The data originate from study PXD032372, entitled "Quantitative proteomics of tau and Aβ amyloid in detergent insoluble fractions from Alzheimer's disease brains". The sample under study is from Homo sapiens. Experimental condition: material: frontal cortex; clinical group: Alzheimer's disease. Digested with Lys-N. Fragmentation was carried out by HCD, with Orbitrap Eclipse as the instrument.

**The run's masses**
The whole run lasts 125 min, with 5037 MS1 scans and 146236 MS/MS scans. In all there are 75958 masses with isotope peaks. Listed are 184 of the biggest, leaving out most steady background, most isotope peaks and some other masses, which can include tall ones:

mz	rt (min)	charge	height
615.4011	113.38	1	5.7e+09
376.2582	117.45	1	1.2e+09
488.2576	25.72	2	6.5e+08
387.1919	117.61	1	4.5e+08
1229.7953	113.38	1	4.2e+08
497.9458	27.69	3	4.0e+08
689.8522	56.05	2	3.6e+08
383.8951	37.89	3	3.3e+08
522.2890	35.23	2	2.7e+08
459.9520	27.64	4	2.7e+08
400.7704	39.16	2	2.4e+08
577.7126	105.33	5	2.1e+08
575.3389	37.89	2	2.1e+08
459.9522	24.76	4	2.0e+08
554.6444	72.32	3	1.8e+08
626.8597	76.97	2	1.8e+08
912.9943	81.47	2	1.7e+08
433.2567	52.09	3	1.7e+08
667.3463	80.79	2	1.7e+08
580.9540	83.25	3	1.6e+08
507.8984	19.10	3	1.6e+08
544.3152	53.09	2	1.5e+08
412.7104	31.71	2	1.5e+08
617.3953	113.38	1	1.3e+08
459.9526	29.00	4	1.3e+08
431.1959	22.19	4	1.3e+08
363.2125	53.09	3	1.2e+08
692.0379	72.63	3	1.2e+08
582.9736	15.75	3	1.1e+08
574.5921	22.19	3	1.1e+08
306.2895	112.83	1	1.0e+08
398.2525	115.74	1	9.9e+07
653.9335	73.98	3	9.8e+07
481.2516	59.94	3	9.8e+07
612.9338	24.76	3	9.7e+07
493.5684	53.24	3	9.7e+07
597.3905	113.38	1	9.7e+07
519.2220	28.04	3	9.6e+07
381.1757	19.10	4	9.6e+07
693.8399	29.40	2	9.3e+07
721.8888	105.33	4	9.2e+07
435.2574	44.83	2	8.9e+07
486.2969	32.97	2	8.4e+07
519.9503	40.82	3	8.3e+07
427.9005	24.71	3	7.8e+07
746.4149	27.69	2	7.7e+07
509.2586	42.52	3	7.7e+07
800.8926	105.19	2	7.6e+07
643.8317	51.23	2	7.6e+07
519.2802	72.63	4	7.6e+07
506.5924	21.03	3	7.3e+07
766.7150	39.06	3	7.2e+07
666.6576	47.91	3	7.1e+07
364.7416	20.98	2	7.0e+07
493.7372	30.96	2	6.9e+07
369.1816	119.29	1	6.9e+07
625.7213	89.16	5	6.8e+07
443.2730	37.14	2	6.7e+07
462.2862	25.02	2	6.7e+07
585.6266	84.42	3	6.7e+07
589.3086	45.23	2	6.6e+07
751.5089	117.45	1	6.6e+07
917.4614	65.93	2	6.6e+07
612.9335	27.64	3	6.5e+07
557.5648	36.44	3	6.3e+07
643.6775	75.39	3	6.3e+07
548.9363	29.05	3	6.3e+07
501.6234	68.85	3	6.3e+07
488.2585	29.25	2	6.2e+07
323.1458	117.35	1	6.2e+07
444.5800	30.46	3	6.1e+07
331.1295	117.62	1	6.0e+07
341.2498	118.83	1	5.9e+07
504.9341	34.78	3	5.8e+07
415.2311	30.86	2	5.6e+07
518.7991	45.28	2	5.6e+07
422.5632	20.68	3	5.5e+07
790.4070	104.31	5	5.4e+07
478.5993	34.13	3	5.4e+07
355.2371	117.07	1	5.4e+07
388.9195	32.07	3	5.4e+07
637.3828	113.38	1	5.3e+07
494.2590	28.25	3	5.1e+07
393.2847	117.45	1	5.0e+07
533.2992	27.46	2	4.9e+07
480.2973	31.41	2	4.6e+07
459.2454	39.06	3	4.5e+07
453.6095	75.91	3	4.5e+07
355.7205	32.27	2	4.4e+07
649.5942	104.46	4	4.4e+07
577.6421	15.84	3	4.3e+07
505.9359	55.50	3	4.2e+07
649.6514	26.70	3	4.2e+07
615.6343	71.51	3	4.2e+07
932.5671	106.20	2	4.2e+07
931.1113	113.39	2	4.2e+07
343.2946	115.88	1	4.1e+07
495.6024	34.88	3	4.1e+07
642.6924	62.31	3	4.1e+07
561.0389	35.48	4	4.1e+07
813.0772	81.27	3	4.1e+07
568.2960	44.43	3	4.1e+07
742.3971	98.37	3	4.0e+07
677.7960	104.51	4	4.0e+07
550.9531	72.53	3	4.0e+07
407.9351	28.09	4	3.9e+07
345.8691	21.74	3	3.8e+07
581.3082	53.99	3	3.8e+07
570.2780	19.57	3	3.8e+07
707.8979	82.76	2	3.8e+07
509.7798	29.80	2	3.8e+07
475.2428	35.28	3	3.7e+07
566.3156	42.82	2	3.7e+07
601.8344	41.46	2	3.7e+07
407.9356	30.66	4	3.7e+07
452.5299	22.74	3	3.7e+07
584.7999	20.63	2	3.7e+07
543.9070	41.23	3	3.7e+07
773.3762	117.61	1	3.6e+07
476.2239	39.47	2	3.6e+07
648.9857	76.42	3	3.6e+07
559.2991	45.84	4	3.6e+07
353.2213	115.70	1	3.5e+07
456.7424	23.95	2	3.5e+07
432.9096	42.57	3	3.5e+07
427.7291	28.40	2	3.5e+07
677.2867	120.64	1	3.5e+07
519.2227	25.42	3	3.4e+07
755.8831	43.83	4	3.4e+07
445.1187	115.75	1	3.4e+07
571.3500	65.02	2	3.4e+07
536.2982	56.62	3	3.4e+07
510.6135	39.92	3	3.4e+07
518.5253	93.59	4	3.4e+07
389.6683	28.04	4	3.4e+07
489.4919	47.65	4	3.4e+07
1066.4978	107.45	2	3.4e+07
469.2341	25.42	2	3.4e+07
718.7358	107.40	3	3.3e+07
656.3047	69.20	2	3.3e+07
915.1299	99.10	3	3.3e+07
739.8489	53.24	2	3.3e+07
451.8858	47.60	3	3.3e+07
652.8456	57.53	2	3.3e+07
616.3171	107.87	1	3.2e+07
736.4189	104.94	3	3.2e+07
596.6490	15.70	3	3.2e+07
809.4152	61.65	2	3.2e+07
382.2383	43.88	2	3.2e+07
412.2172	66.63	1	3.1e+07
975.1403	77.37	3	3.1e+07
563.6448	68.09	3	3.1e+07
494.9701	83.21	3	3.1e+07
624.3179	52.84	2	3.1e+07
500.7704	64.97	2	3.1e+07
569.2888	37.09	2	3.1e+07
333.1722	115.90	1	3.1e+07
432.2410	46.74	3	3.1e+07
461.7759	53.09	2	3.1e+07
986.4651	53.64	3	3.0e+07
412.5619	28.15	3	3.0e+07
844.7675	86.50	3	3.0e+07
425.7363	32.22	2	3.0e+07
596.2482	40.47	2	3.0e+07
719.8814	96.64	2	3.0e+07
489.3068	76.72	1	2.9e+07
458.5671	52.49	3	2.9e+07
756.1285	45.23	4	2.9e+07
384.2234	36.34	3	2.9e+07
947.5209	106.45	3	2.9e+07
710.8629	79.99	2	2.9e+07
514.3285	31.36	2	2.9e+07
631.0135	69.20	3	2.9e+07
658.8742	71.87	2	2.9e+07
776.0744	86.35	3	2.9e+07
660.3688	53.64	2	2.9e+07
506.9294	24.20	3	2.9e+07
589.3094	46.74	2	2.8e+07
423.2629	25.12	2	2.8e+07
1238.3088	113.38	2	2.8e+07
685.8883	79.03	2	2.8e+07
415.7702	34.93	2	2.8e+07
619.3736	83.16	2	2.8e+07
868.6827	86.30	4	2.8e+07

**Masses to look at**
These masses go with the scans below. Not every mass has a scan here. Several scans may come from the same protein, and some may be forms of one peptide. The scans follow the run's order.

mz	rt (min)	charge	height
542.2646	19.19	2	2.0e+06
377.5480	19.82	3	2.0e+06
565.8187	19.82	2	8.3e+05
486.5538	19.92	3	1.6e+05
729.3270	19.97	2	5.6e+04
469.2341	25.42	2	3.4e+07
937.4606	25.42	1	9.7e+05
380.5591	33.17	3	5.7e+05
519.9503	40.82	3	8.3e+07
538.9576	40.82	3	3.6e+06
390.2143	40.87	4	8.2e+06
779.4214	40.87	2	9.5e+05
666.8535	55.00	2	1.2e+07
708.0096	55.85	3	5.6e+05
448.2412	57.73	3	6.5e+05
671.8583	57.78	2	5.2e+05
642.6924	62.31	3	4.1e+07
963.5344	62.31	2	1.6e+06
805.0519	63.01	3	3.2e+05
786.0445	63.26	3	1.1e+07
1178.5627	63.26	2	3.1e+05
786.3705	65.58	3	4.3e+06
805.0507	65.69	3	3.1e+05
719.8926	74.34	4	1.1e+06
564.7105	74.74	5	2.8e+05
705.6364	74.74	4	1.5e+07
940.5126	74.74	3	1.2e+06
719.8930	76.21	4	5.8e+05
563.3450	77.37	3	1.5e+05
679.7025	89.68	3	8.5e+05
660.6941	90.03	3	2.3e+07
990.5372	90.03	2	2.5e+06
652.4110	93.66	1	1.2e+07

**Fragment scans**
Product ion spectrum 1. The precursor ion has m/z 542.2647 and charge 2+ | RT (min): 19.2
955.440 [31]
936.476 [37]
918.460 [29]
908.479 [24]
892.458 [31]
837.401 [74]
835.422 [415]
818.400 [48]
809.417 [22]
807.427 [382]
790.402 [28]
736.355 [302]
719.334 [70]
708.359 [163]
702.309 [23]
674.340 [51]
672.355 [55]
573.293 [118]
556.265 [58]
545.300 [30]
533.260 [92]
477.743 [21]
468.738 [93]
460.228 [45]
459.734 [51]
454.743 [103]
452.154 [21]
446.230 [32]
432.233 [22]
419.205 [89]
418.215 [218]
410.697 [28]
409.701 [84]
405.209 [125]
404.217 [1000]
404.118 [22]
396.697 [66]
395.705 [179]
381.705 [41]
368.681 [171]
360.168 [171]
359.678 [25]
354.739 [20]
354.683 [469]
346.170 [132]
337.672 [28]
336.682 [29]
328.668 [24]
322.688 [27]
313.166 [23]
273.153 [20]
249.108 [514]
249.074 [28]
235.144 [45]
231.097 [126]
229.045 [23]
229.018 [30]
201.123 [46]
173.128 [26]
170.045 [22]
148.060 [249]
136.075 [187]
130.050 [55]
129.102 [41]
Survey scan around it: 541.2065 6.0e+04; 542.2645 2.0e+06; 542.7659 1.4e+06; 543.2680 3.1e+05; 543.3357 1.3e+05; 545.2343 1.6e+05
Putative IDs:
  KRC[Carbamidomethyl]QYVTE, 0.99
Protein: Fructose-bisphosphate aldolase A (ALDOA, P04075) (or a close relative)
What each peak is: [(130.050, "y(1)-H2O"), (136.075, "imm Y"), (148.060, "y(1)"), (173.128, "internal VT-CO"), (201.123, "internal VT"), (231.097, "y(2)-H2O"), (249.108, "y(2)"), (359.678, "b(5)-H2O²⁺"), (360.168, "b(5)-NH3²⁺"), (368.681, "b(5)²⁺"), (409.701, "b(6)-NH3²⁺"), (418.215, "b(6)²⁺"), (459.734, "b(7)-H2O²⁺"), (460.228, "b(7)-NH3²⁺"), (468.738, "b(7)²⁺"), (533.260, "prec-H2O²⁺"), (545.300, "a(4)"), (556.265, "b(4)-NH3"), (573.293, "b(4)"), (708.359, "a(5)"), (719.334, "b(5)-NH3"), (736.355, "b(5)"), (807.427, "a(6)"), (818.400, "b(6)-NH3"), (835.422, "b(6)"), (908.479, "a(7)"), (918.460, "b(7)-H2O"), (936.476, "b(7)")]

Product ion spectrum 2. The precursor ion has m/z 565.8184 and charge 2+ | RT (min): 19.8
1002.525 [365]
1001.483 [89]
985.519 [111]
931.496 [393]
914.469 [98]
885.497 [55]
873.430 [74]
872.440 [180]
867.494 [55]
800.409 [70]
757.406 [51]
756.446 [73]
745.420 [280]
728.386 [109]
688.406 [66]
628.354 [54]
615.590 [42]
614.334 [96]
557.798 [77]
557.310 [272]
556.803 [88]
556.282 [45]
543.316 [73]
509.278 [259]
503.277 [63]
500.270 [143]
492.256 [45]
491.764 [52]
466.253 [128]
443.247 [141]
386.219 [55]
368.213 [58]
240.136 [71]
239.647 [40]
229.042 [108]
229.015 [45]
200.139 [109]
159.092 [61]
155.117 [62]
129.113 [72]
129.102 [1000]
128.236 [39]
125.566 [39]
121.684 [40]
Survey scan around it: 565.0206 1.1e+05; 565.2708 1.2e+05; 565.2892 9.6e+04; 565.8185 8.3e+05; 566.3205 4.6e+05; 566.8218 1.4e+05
Putative IDs:
  KAWGGKKENL, 0.99
Protein: Fructose-bisphosphate aldolase A (ALDOA, P04075)
What each peak is: [(159.092, "imm W"), (200.139, "b(2)"), (368.213, "b(3)-H2O"), (386.219, "b(3)"), (443.247, "b(4)"), (466.253, "y(8)²⁺"), (491.764, "b(9)-NH3²⁺"), (500.270, "b(5)"), (503.277, "y(4)"), (556.803, "prec-H2O²⁺"), (557.310, "prec-NH3²⁺"), (628.354, "b(6)"), (688.406, "y(6)"), (728.386, "y(7)-NH3"), (745.420, "y(7)"), (756.446, "b(7)"), (867.494, "b(8)-H2O"), (885.497, "b(8)"), (914.469, "y(8)-NH3"), (931.496, "y(8)"), (985.519, "y(9)-NH3"), (1002.525, "y(9)")]

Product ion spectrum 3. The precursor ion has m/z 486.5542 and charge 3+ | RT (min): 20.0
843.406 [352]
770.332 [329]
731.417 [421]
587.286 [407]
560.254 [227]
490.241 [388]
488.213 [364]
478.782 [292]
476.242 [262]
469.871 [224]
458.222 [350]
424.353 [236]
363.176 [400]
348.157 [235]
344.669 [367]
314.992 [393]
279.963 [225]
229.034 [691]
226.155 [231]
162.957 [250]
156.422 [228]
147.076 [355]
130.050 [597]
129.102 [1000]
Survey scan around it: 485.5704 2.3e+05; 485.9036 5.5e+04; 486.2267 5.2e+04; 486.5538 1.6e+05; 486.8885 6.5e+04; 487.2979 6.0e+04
Putative IDs:
  KPN[Deamidated]M[Oxidation]VTPGHAC[Carbamidomethyl]TQ, 0.98
Protein: Fructose-bisphosphate aldolase A (ALDOA, P04075)
What each peak is: [(130.050, "y(1)-NH3"), (147.076, "y(1)"), (226.155, "b(2)"), (344.669, "b(6)²⁺"), (348.157, "internal M[Oxidation]VT"), (363.176, "internal PGHA"), (488.213, "b(4)"), (490.241, "b(9)²⁺"), (587.286, "b(5)"), (770.332, "y(7)")]

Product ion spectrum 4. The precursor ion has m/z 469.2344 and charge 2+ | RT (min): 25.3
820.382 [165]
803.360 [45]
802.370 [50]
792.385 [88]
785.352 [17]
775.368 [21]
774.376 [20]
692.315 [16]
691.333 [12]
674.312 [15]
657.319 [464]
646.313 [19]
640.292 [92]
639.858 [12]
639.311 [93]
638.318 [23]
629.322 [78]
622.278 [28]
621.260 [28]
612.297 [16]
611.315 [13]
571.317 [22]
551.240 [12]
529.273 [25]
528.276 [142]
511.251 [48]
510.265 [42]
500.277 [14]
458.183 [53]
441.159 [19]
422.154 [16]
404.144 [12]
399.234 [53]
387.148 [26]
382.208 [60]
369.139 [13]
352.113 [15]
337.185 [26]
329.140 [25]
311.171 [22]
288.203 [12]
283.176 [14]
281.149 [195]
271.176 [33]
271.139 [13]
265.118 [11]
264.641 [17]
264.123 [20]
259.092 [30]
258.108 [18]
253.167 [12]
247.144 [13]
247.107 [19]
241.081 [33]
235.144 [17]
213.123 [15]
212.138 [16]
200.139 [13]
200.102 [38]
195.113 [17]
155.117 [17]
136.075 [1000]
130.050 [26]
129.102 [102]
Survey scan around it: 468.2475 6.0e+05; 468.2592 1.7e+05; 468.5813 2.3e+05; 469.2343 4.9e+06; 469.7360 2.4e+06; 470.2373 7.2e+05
Putative IDs:
  KAAQEEYV, 0.99
Protein: Fructose-bisphosphate aldolase A (ALDOA, P04075)
What each peak is: [(136.075, "imm Y"), (200.102, "internal AQ"), (200.139, "b(2)"), (241.081, "internal EE-H2O"), (253.167, "b(3)-H2O"), (258.108, "internal QE"), (259.092, "internal EE"), (264.641, "b(5)²⁺"), (271.139, "internal AAQ"), (271.176, "b(3)"), (281.149, "y(2)"), (369.139, "internal QEE-H2O"), (382.208, "b(4)-NH3"), (387.148, "internal QEE"), (399.234, "b(4)"), (404.144, "internal EEY-H2O"), (422.154, "internal EEY"), (458.183, "internal AQEE"), (510.265, "b(5)-H2O"), (511.251, "b(5)-NH3"), (528.276, "b(5)"), (629.322, "a(6)"), (639.311, "b(6)-H2O"), (640.292, "b(6)-NH3"), (657.319, "b(6)"), (792.385, "a(7)"), (802.370, "b(7)-H2O"), (803.360, "b(7)-NH3"), (820.382, "b(7)")]

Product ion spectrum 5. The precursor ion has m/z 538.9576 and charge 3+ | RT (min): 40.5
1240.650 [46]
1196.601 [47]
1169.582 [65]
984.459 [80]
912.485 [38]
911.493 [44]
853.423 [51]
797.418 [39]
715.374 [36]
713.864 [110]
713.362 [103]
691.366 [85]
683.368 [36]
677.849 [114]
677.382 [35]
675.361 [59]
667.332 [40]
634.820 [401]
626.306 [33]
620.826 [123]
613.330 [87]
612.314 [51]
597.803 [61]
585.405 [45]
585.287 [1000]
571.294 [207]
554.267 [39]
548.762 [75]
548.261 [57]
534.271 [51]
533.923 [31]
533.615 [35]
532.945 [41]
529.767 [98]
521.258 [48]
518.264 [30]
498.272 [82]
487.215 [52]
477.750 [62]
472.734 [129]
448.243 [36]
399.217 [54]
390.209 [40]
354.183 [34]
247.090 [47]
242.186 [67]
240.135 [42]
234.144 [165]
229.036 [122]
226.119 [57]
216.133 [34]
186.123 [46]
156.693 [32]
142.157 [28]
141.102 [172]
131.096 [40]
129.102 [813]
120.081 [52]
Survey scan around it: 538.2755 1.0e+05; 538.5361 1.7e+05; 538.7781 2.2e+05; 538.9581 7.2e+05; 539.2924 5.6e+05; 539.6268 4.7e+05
Putative IDs:
  [Carbamidomethyl]-KADDGRPFPQVIKS, 0.45
  K[Carbamidomethyl]ADDGRPFPQVIKS, 0.35
Protein: Fructose-bisphosphate aldolase A (ALDOA, P04075)
What each peak is, assuming the first: [(120.081, "b(2)-H2O²⁺"), (186.123, "b(1)"), (216.133, "y(2)-H2O"), (226.119, "internal PQ"), (234.144, "y(2)"), (240.135, "b(2)-NH3"), (242.186, "internal IK"), (472.734, "b(8)²⁺"), (487.215, "b(4)"), (521.258, "b(9)²⁺"), (585.287, "b(10)²⁺"), (613.330, "y(11)-H2O²⁺"), (626.306, "b(11)-NH3²⁺"), (634.820, "b(11)²⁺"), (691.366, "b(12)²⁺"), (715.374, "y(13)²⁺")]

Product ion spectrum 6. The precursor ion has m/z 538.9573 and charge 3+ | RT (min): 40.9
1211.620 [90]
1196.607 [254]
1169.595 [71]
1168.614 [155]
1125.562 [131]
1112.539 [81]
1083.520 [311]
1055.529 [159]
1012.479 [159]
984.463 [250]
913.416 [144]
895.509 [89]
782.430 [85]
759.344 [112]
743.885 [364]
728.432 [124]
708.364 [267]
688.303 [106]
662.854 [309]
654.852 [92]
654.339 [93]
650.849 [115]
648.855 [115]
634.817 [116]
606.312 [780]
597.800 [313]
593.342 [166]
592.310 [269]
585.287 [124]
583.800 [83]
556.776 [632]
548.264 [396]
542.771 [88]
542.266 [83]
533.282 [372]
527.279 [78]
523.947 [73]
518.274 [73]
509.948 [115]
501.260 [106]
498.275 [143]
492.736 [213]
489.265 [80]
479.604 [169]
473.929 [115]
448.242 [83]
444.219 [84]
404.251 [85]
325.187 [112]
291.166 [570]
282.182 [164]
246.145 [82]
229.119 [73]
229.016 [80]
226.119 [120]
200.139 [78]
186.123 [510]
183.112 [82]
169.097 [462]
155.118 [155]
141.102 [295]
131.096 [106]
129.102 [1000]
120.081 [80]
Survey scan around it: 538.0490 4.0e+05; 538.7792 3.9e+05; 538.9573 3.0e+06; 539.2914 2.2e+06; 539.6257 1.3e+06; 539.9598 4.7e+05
Putative IDs:
  KADDGRPFPQVIK[Carbamidomethyl]S, 0.75
Protein: Fructose-bisphosphate aldolase A (ALDOA, P04075), if the peptide is right
What each peak is: [(120.081, "imm F"), (183.112, "b(2)-NH3"), (200.139, "b(2)"), (226.119, "internal PQ"), (291.166, "y(2)"), (325.187, "internal PQV"), (404.251, "y(3)"), (444.219, "b(8)²⁺"), (533.282, "prec-NH3³⁺"), (548.264, "b(10)-NH3²⁺"), (556.776, "b(10)²⁺"), (593.342, "y(10)²⁺"), (597.800, "b(11)-NH3²⁺"), (606.312, "b(11)²⁺"), (650.849, "y(11)²⁺"), (654.339, "b(12)-NH3²⁺"), (662.854, "b(12)²⁺"), (708.364, "y(12)²⁺"), (728.432, "y(6)"), (743.885, "y(13)²⁺"), (1112.539, "b(10)"), (1211.620, "b(11)")]

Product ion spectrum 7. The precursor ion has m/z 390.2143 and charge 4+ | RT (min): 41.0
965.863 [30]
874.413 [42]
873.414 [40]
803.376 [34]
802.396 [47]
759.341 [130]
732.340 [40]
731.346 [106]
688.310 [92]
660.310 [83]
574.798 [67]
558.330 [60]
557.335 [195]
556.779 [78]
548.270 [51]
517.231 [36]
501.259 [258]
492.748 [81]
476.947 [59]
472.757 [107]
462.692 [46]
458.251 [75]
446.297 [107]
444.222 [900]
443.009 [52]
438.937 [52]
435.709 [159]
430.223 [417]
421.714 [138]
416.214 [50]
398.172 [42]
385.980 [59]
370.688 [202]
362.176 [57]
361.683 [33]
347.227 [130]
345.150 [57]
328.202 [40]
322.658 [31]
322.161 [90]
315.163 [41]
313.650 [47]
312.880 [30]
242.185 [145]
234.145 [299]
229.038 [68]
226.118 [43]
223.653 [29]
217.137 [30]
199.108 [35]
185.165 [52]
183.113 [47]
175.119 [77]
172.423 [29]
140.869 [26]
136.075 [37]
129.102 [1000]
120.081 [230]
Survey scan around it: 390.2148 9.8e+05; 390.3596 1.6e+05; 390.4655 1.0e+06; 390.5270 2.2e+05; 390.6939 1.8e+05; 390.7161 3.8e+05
Putative IDs:
  KADDGRPFPQVIKS, 0.99
Protein: Fructose-bisphosphate aldolase A (ALDOA, P04075)
What each peak is: [(120.081, "imm F"), (183.113, "b(2)-NH3"), (223.653, "y(4)²⁺"), (226.118, "internal PQ"), (234.145, "y(2)"), (242.185, "internal IK"), (313.650, "b(6)-NH3²⁺"), (315.163, "b(3)"), (322.161, "b(6)²⁺"), (347.227, "y(3)"), (361.683, "b(7)-H2O²⁺"), (362.176, "b(7)-NH3²⁺"), (370.688, "b(7)²⁺"), (435.709, "b(8)-NH3²⁺"), (444.222, "b(8)²⁺"), (446.297, "y(4)"), (458.251, "internal GRPF"), (492.748, "b(9)²⁺"), (556.779, "b(10)²⁺")]

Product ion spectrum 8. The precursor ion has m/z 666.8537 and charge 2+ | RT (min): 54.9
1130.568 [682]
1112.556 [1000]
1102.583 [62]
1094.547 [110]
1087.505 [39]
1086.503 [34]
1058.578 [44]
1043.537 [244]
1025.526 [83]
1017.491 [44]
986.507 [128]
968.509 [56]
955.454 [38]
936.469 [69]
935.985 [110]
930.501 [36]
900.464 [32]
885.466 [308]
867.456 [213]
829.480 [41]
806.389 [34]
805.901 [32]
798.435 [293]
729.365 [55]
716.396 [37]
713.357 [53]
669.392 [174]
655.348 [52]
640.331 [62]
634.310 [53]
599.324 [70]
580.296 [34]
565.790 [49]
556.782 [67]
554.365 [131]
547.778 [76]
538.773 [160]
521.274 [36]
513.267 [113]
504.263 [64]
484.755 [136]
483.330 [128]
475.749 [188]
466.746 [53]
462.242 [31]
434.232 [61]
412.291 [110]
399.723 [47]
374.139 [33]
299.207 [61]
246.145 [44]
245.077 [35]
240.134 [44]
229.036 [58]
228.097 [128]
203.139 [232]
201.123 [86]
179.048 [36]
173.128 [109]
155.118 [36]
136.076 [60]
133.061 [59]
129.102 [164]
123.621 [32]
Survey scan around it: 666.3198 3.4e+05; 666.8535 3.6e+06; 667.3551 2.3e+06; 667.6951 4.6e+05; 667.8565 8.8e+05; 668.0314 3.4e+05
Putative IDs:
  KGILAADESTGSIA, 0.99
Protein: Fructose-bisphosphate aldolase A (ALDOA, P04075)
What each peak is: [(173.128, "internal SI-CO"), (201.123, "internal SI"), (203.139, "y(2)"), (245.077, "internal DE"), (299.207, "b(3)"), (399.723, "b(8)²⁺"), (412.291, "b(4)"), (434.232, "b(9)-H2O²⁺"), (483.330, "b(5)"), (484.755, "b(10)-H2O²⁺"), (513.267, "b(11)-H2O²⁺"), (554.365, "b(6)"), (556.782, "b(12)-H2O²⁺"), (565.790, "b(12)²⁺"), (669.392, "b(7)"), (798.435, "b(8)"), (867.456, "b(9)-H2O"), (885.466, "b(9)"), (968.509, "b(10)-H2O"), (986.507, "b(10)"), (1025.526, "b(11)-H2O"), (1043.537, "b(11)"), (1112.556, "b(12)-H2O"), (1130.568, "b(12)")]

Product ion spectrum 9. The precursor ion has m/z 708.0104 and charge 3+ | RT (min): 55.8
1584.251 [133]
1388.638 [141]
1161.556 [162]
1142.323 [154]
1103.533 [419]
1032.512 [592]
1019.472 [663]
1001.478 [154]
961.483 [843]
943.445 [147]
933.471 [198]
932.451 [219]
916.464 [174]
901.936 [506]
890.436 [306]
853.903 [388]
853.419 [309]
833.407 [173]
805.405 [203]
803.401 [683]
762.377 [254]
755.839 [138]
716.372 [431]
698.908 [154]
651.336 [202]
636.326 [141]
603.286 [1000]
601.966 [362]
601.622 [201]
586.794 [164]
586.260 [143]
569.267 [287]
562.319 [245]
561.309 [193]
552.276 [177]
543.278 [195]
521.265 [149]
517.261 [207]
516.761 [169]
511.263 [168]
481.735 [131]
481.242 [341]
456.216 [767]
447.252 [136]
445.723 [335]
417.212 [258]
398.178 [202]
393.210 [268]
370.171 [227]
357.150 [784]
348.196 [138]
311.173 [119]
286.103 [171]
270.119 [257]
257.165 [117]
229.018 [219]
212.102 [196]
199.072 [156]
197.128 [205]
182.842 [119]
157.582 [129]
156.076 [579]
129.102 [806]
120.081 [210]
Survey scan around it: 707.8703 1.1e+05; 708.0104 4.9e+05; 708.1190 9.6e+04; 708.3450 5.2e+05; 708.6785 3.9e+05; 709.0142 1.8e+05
Putative IDs:
  KYTPSGQAGAAASESLFVSNH, 0.99
Protein: Fructose-bisphosphate aldolase A (ALDOA, P04075)
What each peak is: [(120.081, "imm F"), (156.076, "y(1)"), (270.119, "y(2)"), (357.150, "y(3)"), (370.171, "internal PSGQ"), (393.210, "b(3)"), (417.212, "b(8)²⁺"), (445.723, "b(9)²⁺"), (456.216, "y(4)"), (481.242, "b(10)²⁺"), (516.761, "b(11)²⁺"), (517.261, "b(11)²⁺ isotope"), (543.278, "b(12)-H2O²⁺"), (552.276, "b(12)²⁺"), (586.260, "y(5)-NH3"), (586.794, "b(13)-H2O²⁺"), (603.286, "y(5)"), (716.372, "y(6)"), (762.377, "b(7)"), (803.401, "y(7)"), (833.407, "b(8)"), (890.436, "b(9)"), (932.451, "y(8)"), (933.471, "a(10)"), (943.445, "b(10)-H2O"), (961.483, "b(10)"), (1001.478, "y(9)-H2O"), (1019.472, "y(9)"), (1032.512, "b(11)"), (1103.533, "b(12)"), (1161.556, "y(11)"), (1388.638, "b(15)-H2O")]

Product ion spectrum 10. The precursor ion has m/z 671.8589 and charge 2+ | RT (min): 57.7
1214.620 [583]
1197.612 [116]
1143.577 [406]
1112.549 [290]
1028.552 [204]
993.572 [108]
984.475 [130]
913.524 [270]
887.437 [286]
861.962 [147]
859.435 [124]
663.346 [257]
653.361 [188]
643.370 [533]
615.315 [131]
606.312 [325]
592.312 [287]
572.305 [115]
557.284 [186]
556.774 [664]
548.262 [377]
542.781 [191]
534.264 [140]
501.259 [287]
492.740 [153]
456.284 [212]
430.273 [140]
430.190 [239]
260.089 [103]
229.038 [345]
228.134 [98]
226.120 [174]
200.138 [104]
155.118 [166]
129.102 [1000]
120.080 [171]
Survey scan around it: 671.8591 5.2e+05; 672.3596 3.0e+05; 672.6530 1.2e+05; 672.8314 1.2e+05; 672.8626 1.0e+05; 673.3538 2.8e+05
Putative IDs:
  KADDGRPFPQVI, 0.99
Protein: Fructose-bisphosphate aldolase A (ALDOA, P04075)
What each peak is: [(120.080, "imm F"), (200.138, "b(2)"), (226.120, "internal PQ"), (228.134, "internal QV"), (430.190, "b(4)"), (456.284, "y(4)"), (492.740, "b(9)²⁺"), (548.262, "b(10)-NH3²⁺"), (556.774, "b(10)²⁺"), (606.312, "b(11)²⁺"), (663.346, "prec-NH3²⁺"), (859.435, "a(8)"), (887.437, "b(8)"), (913.524, "y(8)"), (984.475, "b(9)"), (1028.552, "y(9)"), (1112.549, "b(10)"), (1143.577, "y(10)"), (1197.612, "y(11)-NH3"), (1214.620, "y(11)")]

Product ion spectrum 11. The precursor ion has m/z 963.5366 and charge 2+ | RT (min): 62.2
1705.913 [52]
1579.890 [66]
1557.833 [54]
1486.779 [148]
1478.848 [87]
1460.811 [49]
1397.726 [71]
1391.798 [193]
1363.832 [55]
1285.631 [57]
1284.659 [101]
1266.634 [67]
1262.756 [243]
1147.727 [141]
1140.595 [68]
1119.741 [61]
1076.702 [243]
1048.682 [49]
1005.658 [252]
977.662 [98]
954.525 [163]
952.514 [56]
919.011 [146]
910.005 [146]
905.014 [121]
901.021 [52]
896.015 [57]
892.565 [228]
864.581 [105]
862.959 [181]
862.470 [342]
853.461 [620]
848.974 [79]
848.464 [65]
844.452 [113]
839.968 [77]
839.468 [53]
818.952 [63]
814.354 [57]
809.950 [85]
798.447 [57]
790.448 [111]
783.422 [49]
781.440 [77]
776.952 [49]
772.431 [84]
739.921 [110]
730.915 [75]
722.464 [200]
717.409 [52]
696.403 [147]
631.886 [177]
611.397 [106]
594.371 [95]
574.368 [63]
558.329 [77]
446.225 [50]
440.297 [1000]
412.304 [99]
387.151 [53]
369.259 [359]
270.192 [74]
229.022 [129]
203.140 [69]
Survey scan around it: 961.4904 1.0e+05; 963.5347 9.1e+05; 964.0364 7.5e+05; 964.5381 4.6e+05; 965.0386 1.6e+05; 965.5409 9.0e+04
Against scan 8, the neutral mass is about 593.37 Da heavier. The peaks in common include scan 8's y(2). Moved by the same mass: that scan's b(3) to 892.565 (b(9) here), b(4) to 1005.658 (b(10) here), b(5) to 1076.702 (b(11) here), b(6) to 1147.727 (b(12) here), b(7) to 1262.756 (b(13) here).
Putative IDs:
  RIVAPGKGILAADESTGSIA, 0.99
Protein: Fructose-bisphosphate aldolase A (ALDOA, P04075)
What each peak is: [(203.140, "y(2)"), (270.192, "b(2)"), (369.259, "b(3)"), (387.151, "internal AADE"), (412.304, "a(4)"), (440.297, "b(4)"), (574.368, "b(12)²⁺"), (594.371, "b(6)"), (631.886, "b(13)²⁺"), (696.403, "b(14)²⁺"), (722.464, "b(7)"), (730.915, "b(15)-H2O²⁺"), (739.921, "b(15)²⁺"), (781.440, "b(16)-H2O²⁺"), (790.448, "b(16)²⁺"), (809.950, "b(17)-H2O²⁺"), (818.952, "b(17)²⁺"), (853.461, "b(18)-H2O²⁺"), (862.470, "b(18)²⁺"), (864.581, "a(9)"), (892.565, "b(9)"), (910.005, "b(19)-H2O²⁺"), (919.011, "b(19)²⁺"), (954.525, "prec-H2O²⁺"), (977.662, "a(10)"), (1005.658, "b(10)"), (1076.702, "b(11)"), (1119.741, "a(12)"), (1147.727, "b(12)"), (1262.756, "b(13)"), (1391.798, "b(14)"), (1460.811, "b(15)-H2O"), (1478.848, "b(15)"), (1486.779, "y(16)"), (1557.833, "y(17)"), (1579.890, "b(16)"), (1705.913, "b(18)-H2O")]

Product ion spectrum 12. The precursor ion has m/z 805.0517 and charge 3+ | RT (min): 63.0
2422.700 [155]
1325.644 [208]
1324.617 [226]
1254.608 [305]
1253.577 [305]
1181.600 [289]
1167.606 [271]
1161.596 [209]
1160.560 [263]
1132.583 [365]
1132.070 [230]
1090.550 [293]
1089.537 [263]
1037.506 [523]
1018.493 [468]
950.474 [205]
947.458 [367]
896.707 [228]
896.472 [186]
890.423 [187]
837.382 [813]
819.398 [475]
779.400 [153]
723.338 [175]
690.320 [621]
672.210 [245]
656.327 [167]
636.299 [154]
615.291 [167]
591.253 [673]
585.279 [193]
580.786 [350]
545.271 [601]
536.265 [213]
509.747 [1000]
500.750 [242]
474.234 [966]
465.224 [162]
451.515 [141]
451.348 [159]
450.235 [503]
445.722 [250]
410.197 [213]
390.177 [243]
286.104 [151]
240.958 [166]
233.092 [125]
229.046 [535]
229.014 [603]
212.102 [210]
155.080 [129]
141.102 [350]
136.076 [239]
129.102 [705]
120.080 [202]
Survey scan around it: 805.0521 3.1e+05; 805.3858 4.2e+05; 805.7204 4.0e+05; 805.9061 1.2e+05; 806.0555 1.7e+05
Putative IDs:
  GKYTPSGQAGAAASESLFVSNHAY, 0.85
What each peak is: [(120.080, "imm F"), (136.076, "imm Y"), (390.177, "y(3)"), (445.722, "b(9)²⁺"), (450.235, "b(4)"), (465.224, "b(10)-H2O²⁺"), (474.234, "b(10)²⁺"), (500.750, "b(11)-H2O²⁺"), (509.747, "b(11)²⁺"), (536.265, "b(12)-H2O²⁺"), (545.271, "b(12)²⁺"), (580.786, "b(13)²⁺"), (591.253, "y(5)"), (615.291, "b(14)-H2O²⁺"), (690.320, "y(6)"), (723.338, "b(16)-H2O²⁺"), (819.398, "b(8)"), (837.382, "y(7)"), (947.458, "b(10)"), (950.474, "y(8)"), (1018.493, "b(11)"), (1037.506, "y(9)"), (1089.537, "b(12)"), (1160.560, "b(13)"), (1253.577, "y(11)"), (1324.617, "y(12)")]

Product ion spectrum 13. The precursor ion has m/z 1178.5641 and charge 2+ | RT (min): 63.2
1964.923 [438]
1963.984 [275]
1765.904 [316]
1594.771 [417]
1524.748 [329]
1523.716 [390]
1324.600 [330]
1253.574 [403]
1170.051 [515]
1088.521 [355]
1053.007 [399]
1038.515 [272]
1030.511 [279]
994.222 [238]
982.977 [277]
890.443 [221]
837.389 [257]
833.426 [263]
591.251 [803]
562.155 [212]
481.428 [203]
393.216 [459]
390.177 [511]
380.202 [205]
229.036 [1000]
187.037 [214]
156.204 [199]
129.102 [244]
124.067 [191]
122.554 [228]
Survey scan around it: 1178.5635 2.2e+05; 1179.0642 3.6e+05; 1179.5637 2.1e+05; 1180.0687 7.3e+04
Compared with scan 12, this peptide measures about 57.02 Da lighter. Shared peaks include scan 12's y(3), y(5), y(7), y(11) and y(12). Moved by the same mass: scan 12's b(4) to 393.216 (b(3) here), b(10) to 890.443 (b(9) here).
Putative IDs:
  KYTPSGQAGAAASESLFVSNHAY, 0.90
Protein: Fructose-bisphosphate aldolase A (ALDOA, P04075)
What each peak is: [(390.177, "y(3)"), (393.216, "b(3)"), (591.251, "y(5)"), (833.426, "b(8)"), (837.389, "y(7)"), (890.443, "b(9)"), (1170.051, "prec-NH3²⁺"), (1253.574, "y(11)"), (1324.600, "y(12)"), (1523.716, "y(15)"), (1594.771, "y(16)"), (1765.904, "b(18)")]

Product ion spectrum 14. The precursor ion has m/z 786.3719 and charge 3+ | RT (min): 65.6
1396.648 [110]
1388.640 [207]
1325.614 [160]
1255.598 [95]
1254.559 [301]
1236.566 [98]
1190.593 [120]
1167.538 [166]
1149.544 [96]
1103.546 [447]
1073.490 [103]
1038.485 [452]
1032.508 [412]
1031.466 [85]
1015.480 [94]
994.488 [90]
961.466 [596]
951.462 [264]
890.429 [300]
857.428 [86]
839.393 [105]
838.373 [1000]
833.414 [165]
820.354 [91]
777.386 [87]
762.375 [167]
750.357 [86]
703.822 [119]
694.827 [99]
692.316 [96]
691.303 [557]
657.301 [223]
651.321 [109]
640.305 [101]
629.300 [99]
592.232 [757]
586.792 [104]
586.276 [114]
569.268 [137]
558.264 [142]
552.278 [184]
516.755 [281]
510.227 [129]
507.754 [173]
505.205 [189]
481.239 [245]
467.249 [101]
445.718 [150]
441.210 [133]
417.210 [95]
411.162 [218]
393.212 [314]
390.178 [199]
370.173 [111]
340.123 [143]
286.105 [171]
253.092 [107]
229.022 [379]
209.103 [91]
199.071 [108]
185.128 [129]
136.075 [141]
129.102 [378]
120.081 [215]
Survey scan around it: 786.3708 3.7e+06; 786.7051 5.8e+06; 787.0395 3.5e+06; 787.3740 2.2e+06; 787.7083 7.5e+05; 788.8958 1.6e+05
Against scan 13, the neutral mass is about 0.98 Da heavier. Shared peaks include scan 13's b(3), b(8), b(9) and y(3). Shifted by that mass: scan 13's y(5) to 592.232, y(7) to 838.373, y(11) to 1254.559.
Putative IDs:
  KYTPSGQAGAAASESLFVSN[Deamidated]HAY, 0.99
Protein: Fructose-bisphosphate aldolase A (ALDOA, P04075)
What each peak is: [(120.081, "imm F"), (136.075, "imm Y"), (209.103, "internal HA"), (253.092, "internal N[Deamidated]H"), (340.123, "internal SN[Deamidated]H"), (370.173, "internal PSGQ"), (390.178, "y(3)"), (393.212, "b(3)"), (411.162, "internal SN[Deamidated]HA"), (417.210, "b(8)²⁺"), (441.210, "internal PSGQA"), (445.718, "b(9)²⁺"), (481.239, "b(10)²⁺"), (505.205, "y(4)"), (507.754, "b(11)-H2O²⁺"), (516.755, "b(11)²⁺"), (552.278, "b(12)²⁺"), (586.792, "b(13)-H2O²⁺"), (592.232, "y(5)"), (651.321, "b(14)-H2O²⁺"), (691.303, "y(6)"), (694.827, "b(15)-H2O²⁺"), (703.822, "b(15)²⁺"), (762.375, "b(7)"), (820.354, "y(7)-H2O"), (833.414, "b(8)"), (838.373, "y(7)"), (890.429, "b(9)"), (951.462, "y(8)"), (961.466, "b(10)"), (1015.480, "b(11)-NH3"), (1032.508, "b(11)"), (1038.485, "y(9)"), (1103.546, "b(12)"), (1167.538, "y(10)"), (1190.593, "b(13)"), (1236.566, "y(11)-H2O"), (1254.559, "y(11)"), (1325.614, "y(12)"), (1388.640, "b(15)-H2O"), (1396.648, "y(13)")]

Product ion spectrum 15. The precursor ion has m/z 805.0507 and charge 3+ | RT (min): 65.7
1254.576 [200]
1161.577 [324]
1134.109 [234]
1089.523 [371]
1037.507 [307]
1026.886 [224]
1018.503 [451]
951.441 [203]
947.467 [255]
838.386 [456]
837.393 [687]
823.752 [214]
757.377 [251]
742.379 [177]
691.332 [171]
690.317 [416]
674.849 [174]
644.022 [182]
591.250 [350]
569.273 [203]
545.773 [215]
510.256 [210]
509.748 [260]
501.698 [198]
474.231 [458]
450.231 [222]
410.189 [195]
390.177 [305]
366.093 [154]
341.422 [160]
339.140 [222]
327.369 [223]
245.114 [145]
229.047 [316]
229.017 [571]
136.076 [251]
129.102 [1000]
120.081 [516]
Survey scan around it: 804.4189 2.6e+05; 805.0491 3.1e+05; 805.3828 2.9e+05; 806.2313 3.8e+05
The same precursor as scan 12, but 3 min later. Shared peaks include scan 12's b(11), b(11)²⁺, b(12), y(3), y(5), y(6), y(7) and y(9).
Putative IDs:
  GKYTPSGQAGAAASESLFVSNHAY, 0.85
What each peak is: [(120.081, "imm F"), (136.076, "imm Y"), (339.140, "internal SNH"), (390.177, "y(3)"), (410.189, "y(7)-H2O²⁺"), (450.231, "b(4)"), (474.231, "b(10)²⁺"), (509.748, "b(11)²⁺"), (510.256, "y(9)-H2O²⁺"), (591.250, "y(5)"), (690.317, "y(6)"), (691.332, "b(7)"), (837.393, "y(7)"), (947.467, "b(10)"), (1018.503, "b(11)"), (1037.507, "y(9)"), (1089.523, "b(12)")]

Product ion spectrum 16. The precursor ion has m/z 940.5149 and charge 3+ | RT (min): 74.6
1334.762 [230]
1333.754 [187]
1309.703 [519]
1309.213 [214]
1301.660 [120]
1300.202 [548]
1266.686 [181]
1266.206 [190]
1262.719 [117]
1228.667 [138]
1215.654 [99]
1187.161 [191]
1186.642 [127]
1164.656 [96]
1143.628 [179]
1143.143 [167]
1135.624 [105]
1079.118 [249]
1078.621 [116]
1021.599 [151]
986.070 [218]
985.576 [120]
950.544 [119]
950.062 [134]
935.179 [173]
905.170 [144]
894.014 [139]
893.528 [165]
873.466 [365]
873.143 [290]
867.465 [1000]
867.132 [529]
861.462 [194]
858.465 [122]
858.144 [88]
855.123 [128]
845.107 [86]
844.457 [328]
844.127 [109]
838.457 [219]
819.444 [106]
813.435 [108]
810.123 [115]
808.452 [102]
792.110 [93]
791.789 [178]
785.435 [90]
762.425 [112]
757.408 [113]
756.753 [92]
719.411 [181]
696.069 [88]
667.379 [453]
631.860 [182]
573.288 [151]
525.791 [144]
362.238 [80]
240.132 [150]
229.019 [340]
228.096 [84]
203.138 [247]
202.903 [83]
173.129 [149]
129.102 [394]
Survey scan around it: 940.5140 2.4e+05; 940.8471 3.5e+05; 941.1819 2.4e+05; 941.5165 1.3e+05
Relative to scan 11, this peptide measures about 893.46 Da heavier. The peaks in common include scan 11's y(2). Shifted by that mass, divided by the ion's charge: that scan's b(3) to 1262.719 (b(11) here), b(4) to 1333.754 (b(12) here), b(13)²⁺ to 1078.621 (b(21)²⁺ here), b(14)²⁺ to 1143.143 (b(22)²⁺ here), b(15)²⁺ to 1186.642 (b(23)²⁺ here).
Putative IDs:
  KELSDIAHRIVAPGKGILAADESTGSIA, 0.90
Protein: Fructose-bisphosphate aldolase A (ALDOA, P04075)
What each peak is: [(203.138, "y(2)"), (240.132, "b(2)-H2O"), (525.791, "b(9)²⁺"), (573.288, "b(5)"), (631.860, "b(11)²⁺"), (667.379, "b(12)²⁺"), (757.408, "b(7)"), (808.452, "b(15)²⁺"), (893.528, "b(17)²⁺"), (950.062, "b(18)²⁺"), (985.576, "b(19)²⁺"), (986.070, "b(19)²⁺ isotope"), (1078.621, "b(21)²⁺"), (1079.118, "b(21)²⁺ isotope"), (1143.143, "b(22)²⁺"), (1186.642, "b(23)²⁺"), (1228.667, "b(24)-NH3²⁺"), (1262.719, "b(11)"), (1300.202, "b(26)-H2O²⁺"), (1309.213, "b(26)²⁺"), (1309.703, "b(26)²⁺ isotope"), (1333.754, "b(12)"), (1334.762, "b(12) isotope")]

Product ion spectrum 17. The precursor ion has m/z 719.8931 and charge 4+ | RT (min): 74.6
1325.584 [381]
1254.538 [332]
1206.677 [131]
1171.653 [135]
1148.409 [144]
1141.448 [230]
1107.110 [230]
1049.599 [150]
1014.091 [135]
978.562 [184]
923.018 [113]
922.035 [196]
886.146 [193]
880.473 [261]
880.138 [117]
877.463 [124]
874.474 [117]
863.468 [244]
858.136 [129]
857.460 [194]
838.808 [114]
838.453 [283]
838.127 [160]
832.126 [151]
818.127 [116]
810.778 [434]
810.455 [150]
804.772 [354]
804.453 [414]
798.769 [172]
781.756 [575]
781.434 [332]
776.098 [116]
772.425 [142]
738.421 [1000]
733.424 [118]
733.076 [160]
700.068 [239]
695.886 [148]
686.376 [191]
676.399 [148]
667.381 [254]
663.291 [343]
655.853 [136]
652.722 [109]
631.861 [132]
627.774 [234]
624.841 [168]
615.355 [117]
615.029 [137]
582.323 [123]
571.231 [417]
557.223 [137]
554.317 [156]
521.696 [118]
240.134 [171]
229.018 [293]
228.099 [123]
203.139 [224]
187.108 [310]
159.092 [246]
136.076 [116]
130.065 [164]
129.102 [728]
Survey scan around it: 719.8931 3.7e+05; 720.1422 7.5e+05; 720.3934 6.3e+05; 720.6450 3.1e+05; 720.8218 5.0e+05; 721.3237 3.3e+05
Putative IDs:
  KELSDIAHRIVAPGK[Carbamidomethyl]GILAADESTGSIA, 0.35
Protein: Fructose-bisphosphate aldolase A (ALDOA, P04075), if the peptide is right
What each peak is: [(203.139, "y(2)"), (240.134, "b(2)-H2O"), (582.323, "b(10)²⁺"), (615.029, "b(17)³⁺"), (631.861, "b(11)²⁺"), (652.722, "b(18)³⁺"), (667.381, "b(12)²⁺"), (676.399, "b(19)³⁺"), (686.376, "b(6)"), (700.068, "b(20)³⁺"), (738.421, "b(21)³⁺"), (781.434, "b(22)³⁺"), (810.455, "b(23)³⁺"), (857.460, "y(18)²⁺"), (922.035, "b(17)²⁺"), (978.562, "b(18)²⁺"), (1014.091, "b(19)²⁺"), (1049.599, "b(20)²⁺"), (1107.110, "b(21)²⁺"), (1171.653, "b(22)²⁺")]

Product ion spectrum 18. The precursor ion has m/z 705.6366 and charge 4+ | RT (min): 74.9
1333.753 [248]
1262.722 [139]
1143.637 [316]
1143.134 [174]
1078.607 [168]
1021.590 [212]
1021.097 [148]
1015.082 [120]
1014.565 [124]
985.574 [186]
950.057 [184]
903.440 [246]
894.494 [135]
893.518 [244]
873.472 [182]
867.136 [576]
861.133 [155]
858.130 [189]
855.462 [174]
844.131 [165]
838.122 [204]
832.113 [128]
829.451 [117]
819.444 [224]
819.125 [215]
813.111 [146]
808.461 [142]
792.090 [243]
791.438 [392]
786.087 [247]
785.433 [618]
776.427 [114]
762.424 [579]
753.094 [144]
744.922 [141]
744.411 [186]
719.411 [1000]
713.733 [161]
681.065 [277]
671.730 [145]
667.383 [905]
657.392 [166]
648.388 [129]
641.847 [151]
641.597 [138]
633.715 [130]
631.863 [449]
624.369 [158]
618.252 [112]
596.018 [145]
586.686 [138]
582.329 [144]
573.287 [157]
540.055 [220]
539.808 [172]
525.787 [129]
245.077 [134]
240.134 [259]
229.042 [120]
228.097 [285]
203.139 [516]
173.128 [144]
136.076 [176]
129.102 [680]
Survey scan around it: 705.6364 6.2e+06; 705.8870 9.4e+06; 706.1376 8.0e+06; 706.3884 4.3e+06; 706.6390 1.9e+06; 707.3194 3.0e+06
Same neutral mass as scan 16, in a different charge state and at about the same time. Recurring here: that scan's b(12)²⁺, b(15)²⁺, b(17)²⁺, b(18)²⁺, b(19)²⁺, b(21)²⁺, b(22)²⁺ and y(2).
Putative IDs:
  KELSDIAHRIVAPGKGILAADESTGSIA, 0.99
Protein: Fructose-bisphosphate aldolase A (ALDOA, P04075)
What each peak is: [(203.139, "y(2)"), (240.134, "b(2)-H2O"), (245.077, "internal DE"), (525.787, "b(9)²⁺"), (573.287, "b(5)"), (582.329, "b(10)²⁺"), (596.018, "b(17)³⁺"), (631.863, "b(11)²⁺"), (633.715, "b(18)³⁺"), (657.392, "b(19)³⁺"), (667.383, "b(12)²⁺"), (681.065, "b(20)³⁺"), (719.411, "b(21)³⁺"), (744.411, "b(14)²⁺"), (762.424, "b(22)³⁺"), (791.438, "b(23)³⁺"), (808.461, "b(15)²⁺"), (844.131, "b(25)³⁺"), (893.518, "b(17)²⁺"), (950.057, "b(18)²⁺"), (985.574, "b(19)²⁺"), (1021.097, "b(20)²⁺"), (1021.590, "b(20)²⁺ isotope"), (1078.607, "b(21)²⁺"), (1143.134, "b(22)²⁺"), (1143.637, "b(22)²⁺ isotope"), (1262.722, "b(11)"), (1333.753, "b(12)")]

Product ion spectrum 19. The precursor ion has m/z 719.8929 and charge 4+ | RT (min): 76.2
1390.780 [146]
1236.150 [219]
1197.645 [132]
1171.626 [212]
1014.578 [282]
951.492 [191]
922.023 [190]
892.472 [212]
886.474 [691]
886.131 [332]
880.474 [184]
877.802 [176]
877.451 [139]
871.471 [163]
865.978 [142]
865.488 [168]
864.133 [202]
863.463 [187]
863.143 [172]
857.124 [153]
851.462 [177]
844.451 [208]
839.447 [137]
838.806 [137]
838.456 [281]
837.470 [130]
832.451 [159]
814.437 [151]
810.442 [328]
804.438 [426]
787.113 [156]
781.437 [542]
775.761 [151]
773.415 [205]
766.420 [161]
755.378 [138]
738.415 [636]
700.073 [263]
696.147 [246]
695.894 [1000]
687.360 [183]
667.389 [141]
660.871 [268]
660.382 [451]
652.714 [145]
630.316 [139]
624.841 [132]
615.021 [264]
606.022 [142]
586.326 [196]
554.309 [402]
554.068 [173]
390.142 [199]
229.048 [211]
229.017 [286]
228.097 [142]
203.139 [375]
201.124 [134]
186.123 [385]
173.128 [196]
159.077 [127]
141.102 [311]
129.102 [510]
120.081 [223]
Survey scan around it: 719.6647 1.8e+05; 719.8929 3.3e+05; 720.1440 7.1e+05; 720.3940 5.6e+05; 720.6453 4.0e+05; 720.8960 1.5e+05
Putative IDs:
  [Carbamidomethyl]-KELSDIAHRIVAPGKGILAADESTGSIA, 0.35
  K[Carbamidomethyl]ELSDIAHRIVAPGKGILAADESTGSIA, 0.15
  KELSD[Carbamidomethyl]IAHRIVAPGKGILAADESTGSIA, 0.15
  KE[Carbamidomethyl]LSDIAHRIVAPGKGILAADESTGSIA, 0.15
Protein: Fructose-bisphosphate aldolase A (ALDOA, P04075)
What each peak is, assuming the first: [(186.123, "b(1)"), (203.139, "y(2)"), (554.309, "b(9)²⁺"), (615.021, "b(17)³⁺"), (630.316, "b(5)"), (652.714, "b(18)³⁺"), (660.382, "b(11)²⁺"), (695.894, "b(12)²⁺"), (700.073, "b(20)³⁺"), (738.415, "b(21)³⁺"), (781.437, "b(22)³⁺"), (810.442, "b(23)³⁺"), (814.437, "b(7)"), (863.143, "b(25)³⁺"), (865.488, "b(16)²⁺"), (922.023, "b(17)²⁺"), (951.492, "b(8)"), (1171.626, "b(22)²⁺"), (1390.780, "b(12)")]

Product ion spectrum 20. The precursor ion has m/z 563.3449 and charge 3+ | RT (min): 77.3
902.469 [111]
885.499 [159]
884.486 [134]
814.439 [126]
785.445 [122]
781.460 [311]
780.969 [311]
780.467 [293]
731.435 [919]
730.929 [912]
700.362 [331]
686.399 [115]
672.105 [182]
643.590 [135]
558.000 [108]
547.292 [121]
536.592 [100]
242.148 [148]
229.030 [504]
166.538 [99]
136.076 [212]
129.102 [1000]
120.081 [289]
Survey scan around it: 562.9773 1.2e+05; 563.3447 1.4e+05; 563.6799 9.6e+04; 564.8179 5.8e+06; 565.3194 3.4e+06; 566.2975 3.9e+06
Putative IDs: no peptide assigned

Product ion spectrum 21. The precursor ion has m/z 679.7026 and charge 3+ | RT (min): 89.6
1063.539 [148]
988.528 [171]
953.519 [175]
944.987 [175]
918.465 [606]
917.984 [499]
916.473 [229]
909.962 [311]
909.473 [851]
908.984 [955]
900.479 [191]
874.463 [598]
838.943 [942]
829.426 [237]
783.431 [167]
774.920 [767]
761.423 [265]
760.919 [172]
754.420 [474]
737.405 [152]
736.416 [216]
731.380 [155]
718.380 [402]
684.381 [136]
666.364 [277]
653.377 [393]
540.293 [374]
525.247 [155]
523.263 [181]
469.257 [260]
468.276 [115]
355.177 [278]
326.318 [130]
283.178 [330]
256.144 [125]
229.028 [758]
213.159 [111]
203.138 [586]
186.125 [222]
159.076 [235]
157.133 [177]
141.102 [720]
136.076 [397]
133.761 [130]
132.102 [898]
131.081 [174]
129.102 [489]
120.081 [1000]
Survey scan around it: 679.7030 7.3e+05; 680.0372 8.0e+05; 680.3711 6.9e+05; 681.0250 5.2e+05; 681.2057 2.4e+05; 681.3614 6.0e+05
Putative IDs:
  [Carbamidomethyl]-KPWALTFSYGRALQASAL, 0.75
  K[Carbamidomethyl]PWALTFSYGRALQASAL, 0.10
Protein: Fructose-bisphosphate aldolase A (ALDOA, P04075)
What each peak is, assuming the first: [(120.081, "imm F"), (131.081, "internal AS-CO"), (132.102, "y(1)"), (136.076, "imm Y"), (159.076, "internal AS"), (186.125, "b(1)"), (203.138, "y(2)"), (283.178, "b(2)"), (355.177, "internal PWA"), (469.257, "b(3)"), (523.263, "b(4)-NH3"), (540.293, "b(4)"), (653.377, "b(5)"), (718.380, "b(12)²⁺"), (736.416, "b(6)-H2O"), (737.405, "b(6)-NH3"), (754.420, "b(6)"), (774.920, "b(13)²⁺"), (838.943, "b(14)²⁺"), (874.463, "b(15)²⁺"), (908.984, "b(16)-H2O²⁺"), (909.473, "b(16)-NH3²⁺"), (917.984, "b(16)²⁺"), (944.987, "b(17)-NH3²⁺"), (953.519, "b(17)²⁺"), (988.528, "b(8)")]

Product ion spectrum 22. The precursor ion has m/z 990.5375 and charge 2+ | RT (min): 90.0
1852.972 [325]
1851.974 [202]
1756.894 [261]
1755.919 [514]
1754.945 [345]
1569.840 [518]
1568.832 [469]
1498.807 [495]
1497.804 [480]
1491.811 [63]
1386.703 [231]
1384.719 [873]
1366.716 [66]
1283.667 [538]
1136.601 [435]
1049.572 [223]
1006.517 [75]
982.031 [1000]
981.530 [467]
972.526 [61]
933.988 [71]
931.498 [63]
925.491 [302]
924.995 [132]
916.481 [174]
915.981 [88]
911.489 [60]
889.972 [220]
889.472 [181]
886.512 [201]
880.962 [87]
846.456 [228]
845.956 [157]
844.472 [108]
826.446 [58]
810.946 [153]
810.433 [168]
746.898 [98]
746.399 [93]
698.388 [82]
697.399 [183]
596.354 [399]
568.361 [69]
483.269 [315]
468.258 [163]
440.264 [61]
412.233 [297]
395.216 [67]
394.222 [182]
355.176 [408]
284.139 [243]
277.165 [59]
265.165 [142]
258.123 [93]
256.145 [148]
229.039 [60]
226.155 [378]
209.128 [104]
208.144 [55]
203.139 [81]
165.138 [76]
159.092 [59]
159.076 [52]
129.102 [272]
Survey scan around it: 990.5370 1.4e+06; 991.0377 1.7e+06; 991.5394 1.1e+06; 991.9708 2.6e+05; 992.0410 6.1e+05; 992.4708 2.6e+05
Putative IDs:
  KPWALTFSYGRALQASAL, 0.99
Protein: Fructose-bisphosphate aldolase A (ALDOA, P04075)
What each peak is: [(159.076, "internal AS"), (159.092, "imm W"), (203.139, "y(2)"), (208.144, "b(2)-H2O"), (209.128, "b(2)-NH3"), (226.155, "b(2)"), (256.145, "internal PW-CO"), (258.123, "internal WA"), (284.139, "internal PW"), (355.176, "internal PWA"), (394.222, "b(3)-H2O"), (412.233, "b(3)"), (468.258, "internal PWAL"), (483.269, "b(4)"), (568.361, "a(5)"), (596.354, "b(5)"), (697.399, "b(6)"), (746.399, "b(13)²⁺"), (746.898, "b(13)²⁺ isotope"), (810.433, "b(14)²⁺"), (826.446, "b(7)-H2O"), (844.472, "b(7)"), (845.956, "b(15)²⁺"), (846.456, "b(15)²⁺ isotope"), (880.962, "b(16)-NH3²⁺"), (886.512, "y(9)"), (889.472, "b(16)²⁺"), (889.972, "b(16)²⁺ isotope"), (915.981, "b(17)-H2O²⁺"), (916.481, "b(17)-NH3²⁺"), (924.995, "b(17)²⁺"), (931.498, "b(8)"), (981.530, "prec-H2O²⁺"), (982.031, "prec-NH3²⁺"), (1049.572, "y(10)"), (1136.601, "y(11)"), (1283.667, "y(12)"), (1366.716, "y(13)-H2O"), (1384.719, "y(13)"), (1491.811, "b(13)"), (1497.804, "y(14)"), (1498.807, "y(14) isotope"), (1568.832, "y(15)"), (1569.840, "y(15) isotope"), (1754.945, "y(16)"), (1851.974, "y(17)"), (1852.972, "y(17) isotope")]

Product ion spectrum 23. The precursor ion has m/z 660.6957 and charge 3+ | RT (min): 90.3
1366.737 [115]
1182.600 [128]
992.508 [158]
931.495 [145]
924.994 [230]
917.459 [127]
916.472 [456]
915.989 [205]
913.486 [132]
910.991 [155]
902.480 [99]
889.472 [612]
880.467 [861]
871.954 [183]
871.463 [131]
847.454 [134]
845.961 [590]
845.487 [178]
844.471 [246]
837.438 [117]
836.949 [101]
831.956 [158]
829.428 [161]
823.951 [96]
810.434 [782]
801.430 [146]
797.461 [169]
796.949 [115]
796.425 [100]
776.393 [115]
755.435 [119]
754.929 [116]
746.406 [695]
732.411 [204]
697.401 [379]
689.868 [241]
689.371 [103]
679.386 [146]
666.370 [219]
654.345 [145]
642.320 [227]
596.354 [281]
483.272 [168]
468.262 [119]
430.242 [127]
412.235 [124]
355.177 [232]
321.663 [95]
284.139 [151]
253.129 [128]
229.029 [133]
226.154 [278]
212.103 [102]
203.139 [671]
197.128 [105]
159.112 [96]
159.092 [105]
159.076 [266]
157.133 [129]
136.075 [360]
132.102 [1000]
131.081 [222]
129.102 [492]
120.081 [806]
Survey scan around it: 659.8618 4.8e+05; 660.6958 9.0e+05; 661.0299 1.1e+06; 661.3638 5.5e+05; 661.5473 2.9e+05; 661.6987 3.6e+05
Same neutral mass as scan 22, at another charge and at about the same time. Recurring here: that scan's b(7), b(8), b(13)²⁺, b(14)²⁺, b(15)²⁺, b(16)²⁺, b(17)²⁺ and y(2).
Putative IDs:
  KPWALTFSYGRALQASAL, 0.99
Protein: Fructose-bisphosphate aldolase A (ALDOA, P04075)
What each peak is: [(120.081, "imm F"), (131.081, "internal AS-CO"), (132.102, "y(1)"), (136.075, "imm Y"), (159.076, "internal AS"), (159.092, "imm W"), (203.139, "y(2)"), (226.154, "b(2)"), (284.139, "internal PW"), (355.177, "internal PWA"), (412.235, "b(3)"), (468.262, "internal PWAL"), (483.272, "b(4)"), (596.354, "b(5)"), (654.345, "b(11)²⁺"), (679.386, "b(6)-H2O"), (689.868, "b(12)²⁺"), (697.401, "b(6)"), (746.406, "b(13)²⁺"), (801.430, "b(14)-H2O²⁺"), (810.434, "b(14)²⁺"), (836.949, "b(15)-H2O²⁺"), (837.438, "b(15)-NH3²⁺"), (844.471, "b(7)"), (845.961, "b(15)²⁺"), (880.467, "b(16)-H2O²⁺"), (889.472, "b(16)²⁺"), (913.486, "b(8)-H2O"), (915.989, "b(17)-H2O²⁺"), (916.472, "b(17)-NH3²⁺"), (924.994, "b(17)²⁺"), (931.495, "b(8)")]

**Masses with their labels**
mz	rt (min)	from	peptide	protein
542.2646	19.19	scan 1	KRC[Carbamidomethyl]QYVTE	ALDOA (or a close relative)
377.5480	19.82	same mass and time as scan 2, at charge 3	KAWGGKKENL	ALDOA
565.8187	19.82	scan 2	KAWGGKKENL	ALDOA
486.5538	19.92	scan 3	KPN[Deamidated]M[Oxidation]VTPGHAC[Carbamidomethyl]TQ	ALDOA
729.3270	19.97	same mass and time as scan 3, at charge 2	KPN[Deamidated]M[Oxidation]VTPGHAC[Carbamidomethyl]TQ	ALDOA
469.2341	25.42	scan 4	KAAQEEYV	ALDOA
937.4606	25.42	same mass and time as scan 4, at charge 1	KAAQEEYV	ALDOA
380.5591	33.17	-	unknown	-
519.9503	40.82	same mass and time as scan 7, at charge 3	KADDGRPFPQVIKS	ALDOA
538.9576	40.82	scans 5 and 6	KADDGRPFPQVIK[Carbamidomethyl]S (uncertain)	ALDOA, if the peptide is right
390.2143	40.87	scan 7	KADDGRPFPQVIKS	ALDOA
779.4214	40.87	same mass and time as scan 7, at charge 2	KADDGRPFPQVIKS	ALDOA
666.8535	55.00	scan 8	KGILAADESTGSIA	ALDOA
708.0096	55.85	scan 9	KYTPSGQAGAAASESLFVSNH	ALDOA
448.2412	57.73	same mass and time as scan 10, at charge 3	KADDGRPFPQVI	ALDOA
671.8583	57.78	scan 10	KADDGRPFPQVI	ALDOA
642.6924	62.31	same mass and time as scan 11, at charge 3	RIVAPGKGILAADESTGSIA	ALDOA
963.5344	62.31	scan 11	RIVAPGKGILAADESTGSIA	ALDOA
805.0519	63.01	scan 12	GKYTPSGQAGAAASESLFVSNHAY	-
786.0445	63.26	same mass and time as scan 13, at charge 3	KYTPSGQAGAAASESLFVSNHAY	ALDOA
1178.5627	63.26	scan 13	KYTPSGQAGAAASESLFVSNHAY	ALDOA
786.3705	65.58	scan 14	KYTPSGQAGAAASESLFVSN[Deamidated]HAY	ALDOA
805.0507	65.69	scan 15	GKYTPSGQAGAAASESLFVSNHAY	-
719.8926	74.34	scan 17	KELSDIAHRIVAPGK[Carbamidomethyl]GILAADESTGSIA (only a guess)	ALDOA, if the peptide is right
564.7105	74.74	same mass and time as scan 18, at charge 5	KELSDIAHRIVAPGKGILAADESTGSIA	ALDOA
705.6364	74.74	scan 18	KELSDIAHRIVAPGKGILAADESTGSIA	ALDOA
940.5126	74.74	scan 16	KELSDIAHRIVAPGKGILAADESTGSIA	ALDOA
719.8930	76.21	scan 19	[Carbamidomethyl]-KELSDIAHRIVAPGKGILAADESTGSIA (site uncertain)	ALDOA
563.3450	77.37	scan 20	unknown	-
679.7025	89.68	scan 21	[Carbamidomethyl]-KPWALTFSYGRALQASAL (site uncertain)	ALDOA
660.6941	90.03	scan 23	KPWALTFSYGRALQASAL	ALDOA
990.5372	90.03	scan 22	KPWALTFSYGRALQASAL	ALDOA
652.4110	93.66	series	probably a PEG-type polymer or detergent, one of a series 44.026 Da apart in neutral mass	-

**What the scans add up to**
- Scans 1, 2, 3, 4, 5, 7, 8, 9, 10, 11, 13, 14, 16, 18, 19, 21, 22 and 23: 12 peptides of Fructose-bisphosphate aldolase A (ALDOA, P04075). These scans cover residues 14-41, 87-100, 200-207, 230-242, 294-329 and 342-364 of its 364 residues. 1 of the peptides could also come from a close relative. Scans 6 and 17 may belong here too.